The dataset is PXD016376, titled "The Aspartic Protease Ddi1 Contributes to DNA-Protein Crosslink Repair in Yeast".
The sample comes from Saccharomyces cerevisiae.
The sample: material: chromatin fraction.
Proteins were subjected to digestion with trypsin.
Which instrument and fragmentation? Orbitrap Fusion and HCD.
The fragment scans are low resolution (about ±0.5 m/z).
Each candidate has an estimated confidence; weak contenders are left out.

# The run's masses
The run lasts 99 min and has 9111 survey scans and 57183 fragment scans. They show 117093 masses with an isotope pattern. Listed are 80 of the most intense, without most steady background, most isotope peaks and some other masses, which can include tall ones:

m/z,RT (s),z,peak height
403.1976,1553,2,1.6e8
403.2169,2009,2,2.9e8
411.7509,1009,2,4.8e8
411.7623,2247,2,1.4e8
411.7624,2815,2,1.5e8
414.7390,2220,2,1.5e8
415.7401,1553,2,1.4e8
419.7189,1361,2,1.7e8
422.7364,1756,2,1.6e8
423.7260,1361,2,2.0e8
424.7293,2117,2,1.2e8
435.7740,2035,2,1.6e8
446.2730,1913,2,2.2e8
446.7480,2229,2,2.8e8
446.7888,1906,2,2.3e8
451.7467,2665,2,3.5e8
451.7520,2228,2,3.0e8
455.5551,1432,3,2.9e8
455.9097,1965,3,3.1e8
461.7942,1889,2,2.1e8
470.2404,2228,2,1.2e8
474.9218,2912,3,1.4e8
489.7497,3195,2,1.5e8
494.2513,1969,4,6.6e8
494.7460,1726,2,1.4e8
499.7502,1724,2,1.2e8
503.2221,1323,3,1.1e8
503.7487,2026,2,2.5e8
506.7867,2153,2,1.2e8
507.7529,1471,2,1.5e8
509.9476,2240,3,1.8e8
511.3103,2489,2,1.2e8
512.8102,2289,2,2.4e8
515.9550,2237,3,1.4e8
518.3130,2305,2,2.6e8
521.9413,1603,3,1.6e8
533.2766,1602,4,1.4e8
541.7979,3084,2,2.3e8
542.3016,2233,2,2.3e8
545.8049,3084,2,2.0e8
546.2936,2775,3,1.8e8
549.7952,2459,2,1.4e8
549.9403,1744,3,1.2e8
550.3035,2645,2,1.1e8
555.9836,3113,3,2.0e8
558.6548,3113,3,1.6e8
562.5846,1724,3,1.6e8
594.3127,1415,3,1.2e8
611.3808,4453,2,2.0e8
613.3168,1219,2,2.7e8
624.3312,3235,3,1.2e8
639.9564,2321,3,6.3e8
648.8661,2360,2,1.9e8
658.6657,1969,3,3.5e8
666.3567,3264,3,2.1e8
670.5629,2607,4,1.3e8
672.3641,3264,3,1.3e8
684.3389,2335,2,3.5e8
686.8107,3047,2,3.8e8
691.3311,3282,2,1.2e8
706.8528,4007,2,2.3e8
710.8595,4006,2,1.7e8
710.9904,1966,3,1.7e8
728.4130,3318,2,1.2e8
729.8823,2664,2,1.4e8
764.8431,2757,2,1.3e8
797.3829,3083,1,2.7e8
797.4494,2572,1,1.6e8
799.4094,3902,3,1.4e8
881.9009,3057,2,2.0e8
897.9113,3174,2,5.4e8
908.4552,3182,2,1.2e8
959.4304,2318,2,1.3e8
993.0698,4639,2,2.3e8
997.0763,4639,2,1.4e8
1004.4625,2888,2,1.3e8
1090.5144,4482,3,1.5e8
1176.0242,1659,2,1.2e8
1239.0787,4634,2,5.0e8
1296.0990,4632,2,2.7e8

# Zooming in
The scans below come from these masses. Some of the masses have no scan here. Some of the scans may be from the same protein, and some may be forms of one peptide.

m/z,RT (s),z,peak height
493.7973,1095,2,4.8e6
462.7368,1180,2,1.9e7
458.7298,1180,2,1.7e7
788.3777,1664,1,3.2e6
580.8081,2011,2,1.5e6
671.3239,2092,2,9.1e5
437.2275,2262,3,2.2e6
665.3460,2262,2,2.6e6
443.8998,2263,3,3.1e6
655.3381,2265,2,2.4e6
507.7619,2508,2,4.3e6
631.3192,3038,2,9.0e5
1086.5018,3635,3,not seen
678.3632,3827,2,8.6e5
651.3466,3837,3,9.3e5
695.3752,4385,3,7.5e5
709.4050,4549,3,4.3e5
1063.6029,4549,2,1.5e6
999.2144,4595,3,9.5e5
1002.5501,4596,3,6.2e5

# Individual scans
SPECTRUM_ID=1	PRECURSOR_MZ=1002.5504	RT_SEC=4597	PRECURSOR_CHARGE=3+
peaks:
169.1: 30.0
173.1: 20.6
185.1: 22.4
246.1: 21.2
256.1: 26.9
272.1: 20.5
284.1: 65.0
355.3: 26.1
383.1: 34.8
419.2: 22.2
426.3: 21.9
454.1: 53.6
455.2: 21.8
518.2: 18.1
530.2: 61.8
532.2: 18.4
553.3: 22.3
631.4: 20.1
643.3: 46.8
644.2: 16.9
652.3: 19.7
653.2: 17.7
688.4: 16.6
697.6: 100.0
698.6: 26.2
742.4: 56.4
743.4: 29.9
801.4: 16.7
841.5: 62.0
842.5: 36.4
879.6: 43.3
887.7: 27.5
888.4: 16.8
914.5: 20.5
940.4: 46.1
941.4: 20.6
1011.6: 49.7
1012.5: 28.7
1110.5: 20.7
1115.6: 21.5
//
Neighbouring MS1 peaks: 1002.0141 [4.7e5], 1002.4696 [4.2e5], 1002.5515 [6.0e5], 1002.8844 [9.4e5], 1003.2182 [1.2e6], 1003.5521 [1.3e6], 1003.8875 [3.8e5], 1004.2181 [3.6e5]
Putative peptide: TAVFVLSTLQQLDPVPGEVAVVVIC(cam)NAR(+10)
Conf.: high, 99%
Peak identities:
  173.1 b2
  185.1 y1
  256.1 y2
  272.1 b3
  419.2 b4
  518.2 b5
  530.2 y4
  631.4 b6
  643.3 y5
  644.2 y5 13C
  697.6 y13²⁺
  742.4 y6
  743.4 y6 13C
  801.4 b8-H2O
  841.5 y7
  842.5 y7 13C
  914.5 b9-H2O
  940.4 y8
  941.4 y8 13C
  1011.6 y9
  1012.5 y9 13C
  1110.5 y10

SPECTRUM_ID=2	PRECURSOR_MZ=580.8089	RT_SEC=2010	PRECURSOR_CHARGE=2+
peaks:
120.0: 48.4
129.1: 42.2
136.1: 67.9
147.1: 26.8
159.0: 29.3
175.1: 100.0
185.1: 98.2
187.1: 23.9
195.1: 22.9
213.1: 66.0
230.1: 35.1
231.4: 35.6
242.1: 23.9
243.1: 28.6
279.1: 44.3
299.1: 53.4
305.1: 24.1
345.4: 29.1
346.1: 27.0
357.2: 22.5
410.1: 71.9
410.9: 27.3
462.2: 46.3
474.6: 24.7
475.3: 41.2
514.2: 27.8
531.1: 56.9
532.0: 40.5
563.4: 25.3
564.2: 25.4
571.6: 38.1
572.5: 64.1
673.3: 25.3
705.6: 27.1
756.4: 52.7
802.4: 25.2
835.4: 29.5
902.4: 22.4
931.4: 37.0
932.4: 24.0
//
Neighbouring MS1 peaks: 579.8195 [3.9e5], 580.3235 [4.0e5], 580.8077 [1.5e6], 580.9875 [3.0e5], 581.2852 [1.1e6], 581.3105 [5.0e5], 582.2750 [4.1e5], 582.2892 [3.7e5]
Putative peptide: VLEELDMRR
Conf.: high, 99%
Peak identities:
  175.1 y1
  185.1 a2
  195.1 b2-H2O
  213.1 b2
  346.1 y5²⁺
  410.1 y6²⁺
  462.2 y3
  474.6 y7²⁺
  531.1 y8²⁺
  571.6 p-H2O²⁺
  673.3 y5-NH3
  802.4 y6-NH3 or a7

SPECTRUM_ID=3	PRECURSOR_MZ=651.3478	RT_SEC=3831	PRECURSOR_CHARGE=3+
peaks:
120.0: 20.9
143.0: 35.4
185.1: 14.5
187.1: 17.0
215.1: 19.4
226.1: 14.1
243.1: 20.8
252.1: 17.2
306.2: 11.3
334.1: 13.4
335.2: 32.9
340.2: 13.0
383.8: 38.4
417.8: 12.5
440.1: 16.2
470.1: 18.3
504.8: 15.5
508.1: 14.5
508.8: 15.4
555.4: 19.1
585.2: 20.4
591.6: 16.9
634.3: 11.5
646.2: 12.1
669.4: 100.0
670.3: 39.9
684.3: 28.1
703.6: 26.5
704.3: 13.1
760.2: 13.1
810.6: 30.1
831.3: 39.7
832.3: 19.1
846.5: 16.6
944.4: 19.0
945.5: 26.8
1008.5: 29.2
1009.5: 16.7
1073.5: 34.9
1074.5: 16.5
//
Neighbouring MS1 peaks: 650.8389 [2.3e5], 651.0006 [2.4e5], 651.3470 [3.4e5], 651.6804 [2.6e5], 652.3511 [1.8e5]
Putative peptide: R(+10)FLQNPLEIFVDDEAK(+8)
Conf.: high, 99%
Peak identities:
  120.0 immonium F
  226.1 y2
  335.2 b5²⁺
  383.8 b6²⁺
  470.1 y4
  504.8 b8²⁺
  555.4 b4
  585.2 y5
  669.4 b5
  670.3 b5 13C
  684.3 y6
  831.3 y7
  832.3 y7 13C
  944.4 y8
  1008.5 b8
  1009.5 b8 13C
  1073.5 y9
  1074.5 y9 13C

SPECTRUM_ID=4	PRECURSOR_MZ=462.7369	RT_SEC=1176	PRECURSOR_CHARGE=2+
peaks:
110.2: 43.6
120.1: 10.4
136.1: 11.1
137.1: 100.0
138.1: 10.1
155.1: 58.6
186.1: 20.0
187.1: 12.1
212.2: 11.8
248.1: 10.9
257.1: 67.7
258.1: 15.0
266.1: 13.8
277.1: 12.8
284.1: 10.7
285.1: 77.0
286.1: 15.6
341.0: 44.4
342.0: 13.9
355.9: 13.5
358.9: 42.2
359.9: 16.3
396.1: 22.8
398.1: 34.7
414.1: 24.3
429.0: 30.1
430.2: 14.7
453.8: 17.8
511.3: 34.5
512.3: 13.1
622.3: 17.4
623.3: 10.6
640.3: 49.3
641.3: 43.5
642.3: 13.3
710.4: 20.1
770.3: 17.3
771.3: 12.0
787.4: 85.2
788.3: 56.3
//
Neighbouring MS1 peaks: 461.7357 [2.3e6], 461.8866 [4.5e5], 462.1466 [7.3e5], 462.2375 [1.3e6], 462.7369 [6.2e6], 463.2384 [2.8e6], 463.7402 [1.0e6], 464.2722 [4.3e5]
Putative peptide: HFELGGEK(+8)
Conf.: high, 99%
Peak identities:
  120.1 immonium F
  137.1 y1-H2O
  155.1 y1
  257.1 a2
  266.1 y2-H2O
  284.1 y2
  285.1 b2
  341.0 y3
  396.1 b3-H2O
  398.1 y4
  414.1 b3
  453.8 p-H2O²⁺
  511.3 y5
  512.3 y5 13C
  622.3 y6-H2O
  640.3 y6
  770.3 b7
  787.4 y7
  788.3 y7 13C

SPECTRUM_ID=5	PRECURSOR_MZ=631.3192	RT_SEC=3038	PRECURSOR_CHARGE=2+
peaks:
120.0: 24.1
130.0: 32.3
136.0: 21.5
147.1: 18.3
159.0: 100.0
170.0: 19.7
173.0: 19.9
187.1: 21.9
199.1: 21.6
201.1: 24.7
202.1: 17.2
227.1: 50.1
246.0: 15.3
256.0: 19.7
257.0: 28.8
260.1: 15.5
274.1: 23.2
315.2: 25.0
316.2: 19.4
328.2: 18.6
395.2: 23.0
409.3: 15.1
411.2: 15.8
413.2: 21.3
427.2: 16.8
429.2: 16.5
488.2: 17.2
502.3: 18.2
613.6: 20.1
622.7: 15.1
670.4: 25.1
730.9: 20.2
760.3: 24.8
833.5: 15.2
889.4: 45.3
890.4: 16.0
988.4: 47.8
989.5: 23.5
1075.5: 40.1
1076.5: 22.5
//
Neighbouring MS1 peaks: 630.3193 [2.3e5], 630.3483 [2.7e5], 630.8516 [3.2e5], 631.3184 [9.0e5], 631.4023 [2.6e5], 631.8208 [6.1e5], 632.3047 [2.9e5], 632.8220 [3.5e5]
Putative peptide: WSVEEEELLK
Conf.: high, 99%
Peak identities:
  130.0 y1-NH3
  147.1 y1
  246.0 a2
  256.0 b2-H2O
  260.1 y2
  274.1 b2
  502.3 y4 or b4
  760.3 b6 or y6
  889.4 y7
  890.4 y7 13C
  988.4 y8
  989.5 y8 13C
  1075.5 y9
  1076.5 y9 13C

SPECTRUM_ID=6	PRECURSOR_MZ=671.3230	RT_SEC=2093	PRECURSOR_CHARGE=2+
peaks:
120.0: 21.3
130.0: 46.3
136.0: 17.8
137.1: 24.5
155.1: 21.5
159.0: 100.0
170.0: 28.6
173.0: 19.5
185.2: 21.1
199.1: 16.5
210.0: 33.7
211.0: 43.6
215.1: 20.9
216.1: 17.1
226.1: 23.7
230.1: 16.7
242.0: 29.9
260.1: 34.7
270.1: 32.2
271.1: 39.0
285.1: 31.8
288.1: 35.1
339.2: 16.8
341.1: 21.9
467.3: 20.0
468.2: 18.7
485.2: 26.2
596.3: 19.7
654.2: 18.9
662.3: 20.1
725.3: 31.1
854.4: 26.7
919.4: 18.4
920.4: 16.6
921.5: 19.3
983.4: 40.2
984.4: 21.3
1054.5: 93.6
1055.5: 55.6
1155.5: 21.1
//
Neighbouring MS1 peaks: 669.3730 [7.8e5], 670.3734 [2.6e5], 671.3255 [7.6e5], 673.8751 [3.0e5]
Putative peptide: WTAEEEQELAK(+8)
Conf.: high, 99%
Peak identities:
  137.1 y1-H2O
  155.1 y1
  226.1 y2
  260.1 a2
  270.1 b2-H2O
  288.1 b2
  339.2 y3
  341.1 b3-H2O
  468.2 y4
  596.3 y5
  662.3 p-H2O²⁺
  725.3 y6
  854.4 y7
  983.4 y8
  984.4 y8 13C
  1054.5 y9
  1055.5 y9 13C
  1155.5 y10

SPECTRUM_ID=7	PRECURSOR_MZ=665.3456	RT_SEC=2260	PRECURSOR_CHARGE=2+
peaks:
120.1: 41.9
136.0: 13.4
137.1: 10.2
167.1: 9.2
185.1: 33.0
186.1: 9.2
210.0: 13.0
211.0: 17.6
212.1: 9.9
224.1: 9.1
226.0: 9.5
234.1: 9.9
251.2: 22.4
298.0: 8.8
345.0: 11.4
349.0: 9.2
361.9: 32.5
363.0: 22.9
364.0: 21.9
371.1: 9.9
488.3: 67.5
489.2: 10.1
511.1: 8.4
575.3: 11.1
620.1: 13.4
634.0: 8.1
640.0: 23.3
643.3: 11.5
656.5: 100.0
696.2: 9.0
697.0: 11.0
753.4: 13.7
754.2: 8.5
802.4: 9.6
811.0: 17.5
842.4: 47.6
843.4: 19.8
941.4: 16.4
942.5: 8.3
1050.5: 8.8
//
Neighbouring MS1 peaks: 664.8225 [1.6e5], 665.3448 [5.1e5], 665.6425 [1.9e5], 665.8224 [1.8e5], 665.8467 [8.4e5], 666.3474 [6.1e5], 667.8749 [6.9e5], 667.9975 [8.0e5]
Putative peptide: R(+10)IC(cam)VSTDVFGR(+10)
Conf.: high, 99%
Peak identities:
  120.1 immonium F
  167.1 y1-H2O
  185.1 y1
  224.1 y2-H2O
  371.1 y3-H2O
  488.3 y4
  489.2 y4 13C
  656.5 p-H2O²⁺
  842.4 b7
  843.4 b7 13C
  941.4 b8
  942.5 b8 13C
  1050.5 y9

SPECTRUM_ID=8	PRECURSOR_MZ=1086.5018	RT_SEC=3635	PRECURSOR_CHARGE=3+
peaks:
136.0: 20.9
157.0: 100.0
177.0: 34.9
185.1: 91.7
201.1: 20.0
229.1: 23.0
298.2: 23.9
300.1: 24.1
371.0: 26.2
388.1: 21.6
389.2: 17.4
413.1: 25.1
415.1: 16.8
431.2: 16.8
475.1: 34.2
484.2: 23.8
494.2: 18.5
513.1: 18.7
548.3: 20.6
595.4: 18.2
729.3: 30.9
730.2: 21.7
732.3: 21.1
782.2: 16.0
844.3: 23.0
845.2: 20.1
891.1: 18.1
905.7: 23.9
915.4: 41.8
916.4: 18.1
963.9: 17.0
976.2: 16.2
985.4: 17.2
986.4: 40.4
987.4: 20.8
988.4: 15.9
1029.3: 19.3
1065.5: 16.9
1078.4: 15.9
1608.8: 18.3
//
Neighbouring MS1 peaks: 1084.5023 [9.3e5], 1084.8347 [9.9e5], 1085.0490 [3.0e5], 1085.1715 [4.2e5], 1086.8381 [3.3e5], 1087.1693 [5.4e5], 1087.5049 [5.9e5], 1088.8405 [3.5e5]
Putative peptide: AIIDADSITQHPDFQQYLNTAADTDDNEK(+8)
Conf.: fairly high, 90%
Peak identities:
  136.0 immonium Y
  157.0 a2
  185.1 b2
  298.2 b3
  413.1 b4
  484.2 b5
  494.2 y9²⁺
  513.1 y4
  729.3 y6
  844.3 y7
  891.1 b16²⁺
  915.4 y8
  916.4 y8 13C
  963.9 b17-NH3²⁺ or b17-H2O²⁺
  986.4 y9
  987.4 y9 13C
  1029.3 b18²⁺

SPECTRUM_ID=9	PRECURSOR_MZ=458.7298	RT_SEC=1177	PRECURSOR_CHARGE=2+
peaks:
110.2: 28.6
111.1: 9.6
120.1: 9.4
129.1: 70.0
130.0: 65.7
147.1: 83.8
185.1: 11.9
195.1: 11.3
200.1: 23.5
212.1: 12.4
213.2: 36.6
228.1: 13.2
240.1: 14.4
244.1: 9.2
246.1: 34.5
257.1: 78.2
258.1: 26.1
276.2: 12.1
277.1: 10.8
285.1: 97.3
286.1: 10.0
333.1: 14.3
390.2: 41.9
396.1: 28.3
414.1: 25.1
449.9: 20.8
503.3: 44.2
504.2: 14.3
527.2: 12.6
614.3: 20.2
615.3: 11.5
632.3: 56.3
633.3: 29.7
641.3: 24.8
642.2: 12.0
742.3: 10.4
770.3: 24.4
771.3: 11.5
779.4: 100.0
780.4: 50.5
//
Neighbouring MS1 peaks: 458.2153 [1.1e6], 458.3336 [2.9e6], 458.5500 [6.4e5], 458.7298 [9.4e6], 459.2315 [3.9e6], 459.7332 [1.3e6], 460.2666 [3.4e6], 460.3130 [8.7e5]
Compared with scan 4, this peptide measures about 8.01 Da lighter. Shared peaks include scan 4's b2, b3 and b7. Shifted by that mass: that scan's y1 to 147.1, y2 to 276.2, y3 to 333.1, y4 to 390.2, y5 to 503.3.
Putative peptide: HFELGGEK
Conf.: high, 99%
Peak identities:
  120.1 immonium F
  129.1 y1-H2O
  147.1 y1
  257.1 a2
  276.2 y2
  285.1 b2
  333.1 y3
  390.2 y4
  396.1 b3-H2O
  414.1 b3
  449.9 p-H2O²⁺
  503.3 y5
  504.2 y5 13C
  527.2 b4
  614.3 y6-H2O
  632.3 y6
  633.3 y6 13C
  641.3 b6
  642.2 b6 13C
  742.3 a7
  770.3 b7
  771.3 b7 13C
  779.4 y7
  780.4 y7 13C

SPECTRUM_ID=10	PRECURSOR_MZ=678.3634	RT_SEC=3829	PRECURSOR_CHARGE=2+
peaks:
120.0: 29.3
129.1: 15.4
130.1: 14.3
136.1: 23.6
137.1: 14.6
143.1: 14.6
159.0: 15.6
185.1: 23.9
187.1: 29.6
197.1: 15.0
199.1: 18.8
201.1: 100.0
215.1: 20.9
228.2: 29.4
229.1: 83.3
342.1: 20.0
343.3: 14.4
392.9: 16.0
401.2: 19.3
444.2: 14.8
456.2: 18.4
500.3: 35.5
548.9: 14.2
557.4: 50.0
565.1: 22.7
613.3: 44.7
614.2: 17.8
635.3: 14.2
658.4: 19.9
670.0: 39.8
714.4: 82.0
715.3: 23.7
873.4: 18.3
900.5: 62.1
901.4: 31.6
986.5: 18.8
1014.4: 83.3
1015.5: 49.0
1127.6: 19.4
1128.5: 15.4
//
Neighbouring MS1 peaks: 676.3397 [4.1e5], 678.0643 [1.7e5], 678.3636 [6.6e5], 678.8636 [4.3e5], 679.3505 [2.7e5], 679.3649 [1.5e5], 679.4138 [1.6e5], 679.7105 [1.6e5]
Putative peptide: DIINWTIVSER(+10)
Conf.: high, 99%
Peak identities:
  159.0 immonium W
  185.1 y1
  201.1 a2
  229.1 b2
  342.1 b3
  401.2 y3
  456.2 b4
  500.3 y4
  613.3 y5
  614.2 y5 13C
  714.4 y6
  715.3 y6 13C
  900.5 y7
  901.4 y7 13C
  1014.4 y8
  1015.5 y8 13C
  1127.6 y9
  1128.5 y9 13C

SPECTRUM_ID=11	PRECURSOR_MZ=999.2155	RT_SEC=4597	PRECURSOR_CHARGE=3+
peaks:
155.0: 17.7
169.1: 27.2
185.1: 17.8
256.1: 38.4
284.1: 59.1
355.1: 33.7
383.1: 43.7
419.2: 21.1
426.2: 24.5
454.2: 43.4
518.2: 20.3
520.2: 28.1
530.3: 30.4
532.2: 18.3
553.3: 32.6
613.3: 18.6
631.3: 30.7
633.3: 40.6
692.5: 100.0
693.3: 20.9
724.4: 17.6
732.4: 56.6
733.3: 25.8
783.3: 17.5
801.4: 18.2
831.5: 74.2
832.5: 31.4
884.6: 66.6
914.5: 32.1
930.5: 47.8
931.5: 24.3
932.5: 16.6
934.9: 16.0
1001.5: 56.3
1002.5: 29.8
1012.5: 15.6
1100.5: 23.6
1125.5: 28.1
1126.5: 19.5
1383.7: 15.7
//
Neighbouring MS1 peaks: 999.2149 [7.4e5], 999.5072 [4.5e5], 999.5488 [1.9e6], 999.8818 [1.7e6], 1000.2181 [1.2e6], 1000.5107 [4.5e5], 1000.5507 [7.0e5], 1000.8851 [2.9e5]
Against scan 1, the neutral mass is about 10.00 Da lighter. The peaks in common include scan 1's b4, b5 and b6. Moved by the same mass: scan 1's y4 to 520.2, y5 to 633.3, y6 to 732.4, y7 to 831.5, y8 to 930.5.
Putative peptide: TAVFVLSTLQQLDPVPGEVAVVVIC(cam)NAR
Conf.: fairly high, 90%
Peak identities:
  155.0 b2-H2O
  419.2 b4
  518.2 b5
  520.2 y4
  613.3 b6-H2O
  631.3 b6
  633.3 y5
  692.5 y13²⁺
  732.4 y6
  733.3 y6 13C
  801.4 b8-H2O
  831.5 y7
  832.5 y7 13C
  914.5 b9-H2O
  930.5 y8
  931.5 y8 13C
  1001.5 y9
  1002.5 y9 13C
  1100.5 y10
  1383.7 y13

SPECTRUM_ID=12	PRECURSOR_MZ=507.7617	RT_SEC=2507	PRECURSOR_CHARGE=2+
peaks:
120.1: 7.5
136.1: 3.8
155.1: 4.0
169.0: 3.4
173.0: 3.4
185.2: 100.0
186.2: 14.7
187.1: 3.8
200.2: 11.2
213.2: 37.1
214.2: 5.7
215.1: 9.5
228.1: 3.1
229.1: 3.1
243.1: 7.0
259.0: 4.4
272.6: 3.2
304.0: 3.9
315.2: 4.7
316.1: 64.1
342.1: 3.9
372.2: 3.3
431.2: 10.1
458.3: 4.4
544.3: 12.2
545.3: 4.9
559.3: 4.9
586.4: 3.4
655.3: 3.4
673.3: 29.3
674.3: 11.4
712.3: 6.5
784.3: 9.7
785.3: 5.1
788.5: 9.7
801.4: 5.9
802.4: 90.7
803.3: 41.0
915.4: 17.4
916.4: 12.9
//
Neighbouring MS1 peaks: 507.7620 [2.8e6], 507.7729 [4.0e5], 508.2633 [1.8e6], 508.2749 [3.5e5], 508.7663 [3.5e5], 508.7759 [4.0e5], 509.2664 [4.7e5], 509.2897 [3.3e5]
Compared with scan 2, the neutral mass is about 146.09 Da lighter. The peaks in common include scan 2's b2. Shifted by that mass, divided by the ion's charge: scan 2's y3 to 316.1 (y2 here), y8²⁺ to 458.3 (y7²⁺ here).
Putative peptide: VLEELDMR(+10)
Conf.: high, 99%
Peak identities:
  185.2 a2 or y1
  213.2 b2
  272.6 y4²⁺
  316.1 y2
  342.1 b3
  431.2 y3
  458.3 y7²⁺
  544.3 y4
  545.3 y4 13C
  655.3 y5-H2O
  673.3 y5
  674.3 y5 13C
  784.3 y6-H2O
  802.4 y6
  803.3 y6 13C
  915.4 y7
  916.4 y7 13C

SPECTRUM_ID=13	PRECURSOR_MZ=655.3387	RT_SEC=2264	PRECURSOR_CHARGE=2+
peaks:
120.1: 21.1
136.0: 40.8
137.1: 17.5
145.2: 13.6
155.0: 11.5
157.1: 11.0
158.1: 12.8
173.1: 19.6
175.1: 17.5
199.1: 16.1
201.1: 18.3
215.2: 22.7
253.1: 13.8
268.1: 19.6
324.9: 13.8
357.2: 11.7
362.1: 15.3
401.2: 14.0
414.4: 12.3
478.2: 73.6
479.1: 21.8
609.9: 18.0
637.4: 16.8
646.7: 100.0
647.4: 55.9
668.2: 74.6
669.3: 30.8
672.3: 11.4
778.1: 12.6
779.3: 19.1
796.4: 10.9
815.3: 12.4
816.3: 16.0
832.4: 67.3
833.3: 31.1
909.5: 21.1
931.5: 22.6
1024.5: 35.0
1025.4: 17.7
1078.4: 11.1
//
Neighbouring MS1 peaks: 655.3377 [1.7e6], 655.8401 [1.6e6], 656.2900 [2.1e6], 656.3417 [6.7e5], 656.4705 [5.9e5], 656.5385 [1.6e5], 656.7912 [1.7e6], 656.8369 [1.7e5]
Putative peptide: RIC(cam)VSTDVFGR
Conf.: fairly high, 90%
Peak identities:
  120.1 immonium F
  157.1 y1-H2O
  158.1 y1-NH3
  175.1 y1
  215.2 y2-NH3
  253.1 b2-NH3
  362.1 y3-NH3
  478.2 y4
  479.1 y4 13C
  646.7 p-H2O²⁺
  815.3 b7-NH3
  832.4 b7
  833.3 b7 13C
  931.5 b8
  1078.4 b9

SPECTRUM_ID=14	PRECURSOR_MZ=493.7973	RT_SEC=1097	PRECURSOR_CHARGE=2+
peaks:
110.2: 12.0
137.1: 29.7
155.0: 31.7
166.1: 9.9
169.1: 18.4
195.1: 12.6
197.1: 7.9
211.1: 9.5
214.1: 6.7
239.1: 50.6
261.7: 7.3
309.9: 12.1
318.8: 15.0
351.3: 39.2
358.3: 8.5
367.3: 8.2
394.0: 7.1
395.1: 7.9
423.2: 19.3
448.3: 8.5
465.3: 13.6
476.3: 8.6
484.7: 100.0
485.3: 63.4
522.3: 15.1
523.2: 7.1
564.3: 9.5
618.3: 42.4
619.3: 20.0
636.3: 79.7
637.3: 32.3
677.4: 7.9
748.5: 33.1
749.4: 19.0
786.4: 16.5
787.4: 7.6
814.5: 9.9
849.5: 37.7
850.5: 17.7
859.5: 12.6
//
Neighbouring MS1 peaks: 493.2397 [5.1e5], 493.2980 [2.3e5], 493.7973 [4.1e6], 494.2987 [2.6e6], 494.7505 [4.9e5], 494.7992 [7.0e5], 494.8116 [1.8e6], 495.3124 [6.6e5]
Putative peptide: HTAIVNPVK(+8)
Conf.: high, 99%
Peak identities:
  137.1 y1-H2O
  155.0 y1
  211.1 a2
  239.1 b2
  261.7 b5²⁺
  318.8 b6²⁺
  351.3 y3
  367.3 b7²⁺
  423.2 b4
  448.3 y4-NH3
  465.3 y4
  484.7 p-H2O²⁺
  522.3 b5
  523.2 b5 13C
  564.3 y5
  618.3 b6-H2O
  636.3 b6
  637.3 b6 13C
  677.4 y6
  748.5 y7
  749.4 y7 13C
  814.5 b8-H2O
  849.5 y8
  850.5 y8 13C

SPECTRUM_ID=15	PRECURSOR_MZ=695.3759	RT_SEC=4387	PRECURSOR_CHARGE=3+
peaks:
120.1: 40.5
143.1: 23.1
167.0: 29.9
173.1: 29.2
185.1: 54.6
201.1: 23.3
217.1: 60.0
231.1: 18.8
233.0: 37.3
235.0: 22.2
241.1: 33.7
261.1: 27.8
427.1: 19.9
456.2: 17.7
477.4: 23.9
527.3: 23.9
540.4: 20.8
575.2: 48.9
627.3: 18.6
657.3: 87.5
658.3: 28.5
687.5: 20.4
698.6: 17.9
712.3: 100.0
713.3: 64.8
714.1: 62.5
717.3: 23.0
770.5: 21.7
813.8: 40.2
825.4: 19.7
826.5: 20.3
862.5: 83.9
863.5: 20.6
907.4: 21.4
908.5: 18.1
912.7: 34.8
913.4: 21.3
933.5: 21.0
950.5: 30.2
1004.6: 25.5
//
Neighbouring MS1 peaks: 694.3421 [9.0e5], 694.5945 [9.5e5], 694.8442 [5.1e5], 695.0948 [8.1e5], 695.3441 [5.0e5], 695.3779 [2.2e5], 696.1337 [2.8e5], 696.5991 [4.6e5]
Putative peptide: EMTPSILEYLHIPVIYR(+10)
Conf.: high, 99%
Peak identities:
  167.0 y1-H2O
  185.1 y1
  231.1 y3²⁺
  233.0 a2
  261.1 b2
  575.2 y14³⁺
  657.3 y5
  658.3 y5 13C
  770.5 y6
  813.8 y13²⁺
  862.5 y14²⁺
  907.4 y7
  912.7 y15²⁺
  950.5 b16²⁺

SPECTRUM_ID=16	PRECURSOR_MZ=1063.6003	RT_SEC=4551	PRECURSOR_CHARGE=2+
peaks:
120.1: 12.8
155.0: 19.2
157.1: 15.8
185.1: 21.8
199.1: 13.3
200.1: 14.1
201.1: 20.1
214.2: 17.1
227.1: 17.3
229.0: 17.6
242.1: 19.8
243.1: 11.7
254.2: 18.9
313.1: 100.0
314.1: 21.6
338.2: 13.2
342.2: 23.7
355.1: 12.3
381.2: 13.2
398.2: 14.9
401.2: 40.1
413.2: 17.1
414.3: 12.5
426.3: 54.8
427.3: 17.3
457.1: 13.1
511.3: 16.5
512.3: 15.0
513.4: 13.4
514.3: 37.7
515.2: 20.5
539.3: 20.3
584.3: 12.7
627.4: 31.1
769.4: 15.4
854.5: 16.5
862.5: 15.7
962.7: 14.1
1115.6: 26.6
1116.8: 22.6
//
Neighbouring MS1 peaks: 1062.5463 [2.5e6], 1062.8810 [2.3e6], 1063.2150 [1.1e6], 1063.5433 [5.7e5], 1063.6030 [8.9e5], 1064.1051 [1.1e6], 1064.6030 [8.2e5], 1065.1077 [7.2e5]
Putative peptide: LAQLLDDLEFNQVIIFVK(+8)
Conf.: high, 99%
Peak identities:
  120.1 immonium F
  155.0 y1
  157.1 a2
  185.1 b2
  254.2 y2
  313.1 b3
  398.2 a4
  401.2 y3
  426.3 b4
  427.3 b4 13C
  511.3 a5
  514.3 y4
  539.3 b5
  627.4 y5
  769.4 b7
  854.5 y7
  1115.6 y9
  1116.8 y9 13C

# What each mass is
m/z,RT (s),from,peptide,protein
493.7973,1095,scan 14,HTAIVNPVK(+8),GUS1
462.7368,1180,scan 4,HFELGGEK(+8),RPL42A
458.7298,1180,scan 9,HFELGGEK,RPL42A
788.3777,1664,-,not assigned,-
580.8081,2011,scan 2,VLEELDMRR,SUB2
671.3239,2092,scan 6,WTAEEEQELAK(+8),REB1
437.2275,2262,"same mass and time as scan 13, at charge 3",RIC(cam)VSTDVFGR,SUB2
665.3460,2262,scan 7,R(+10)IC(cam)VSTDVFGR(+10),SUB2
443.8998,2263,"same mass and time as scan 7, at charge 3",R(+10)IC(cam)VSTDVFGR(+10),SUB2
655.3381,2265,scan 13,RIC(cam)VSTDVFGR,SUB2
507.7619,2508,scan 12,VLEELDMR(+10),SUB2
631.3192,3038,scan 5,WSVEEEELLK,REB1
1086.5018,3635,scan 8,AIIDADSITQHPDFQQYLNTAADTDDNEK(+8),REB1
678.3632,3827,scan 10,DIINWTIVSER(+10),REB1
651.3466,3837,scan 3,R(+10)FLQNPLEIFVDDEAK(+8),SUB2
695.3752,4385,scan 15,EMTPSILEYLHIPVIYR(+10),YLR413W
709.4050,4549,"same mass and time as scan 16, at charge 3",LAQLLDDLEFNQVIIFVK(+8),SUB2
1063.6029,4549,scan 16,LAQLLDDLEFNQVIIFVK(+8),SUB2
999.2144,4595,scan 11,TAVFVLSTLQQLDPVPGEVAVVVIC(cam)NAR,SUB2
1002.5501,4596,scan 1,TAVFVLSTLQQLDPVPGEVAVVVIC(cam)NAR(+10),SUB2

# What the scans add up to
- Scans 1, 2, 3, 7, 11, 12, 13 and 16: 6 peptides of ATP-dependent RNA helicase SUB2 (SUB2, Q07478). These scans cover residues 113-140, 220-228, 260-275, 297-314 and 358-368 of its 446 residues.
- Scans 5, 6, 8 and 10: 4 peptides of DNA-binding protein REB1 (REB1, P21538). These scans cover residues 254-282, 478-488, 530-539 and 689-699 of its 810 residues.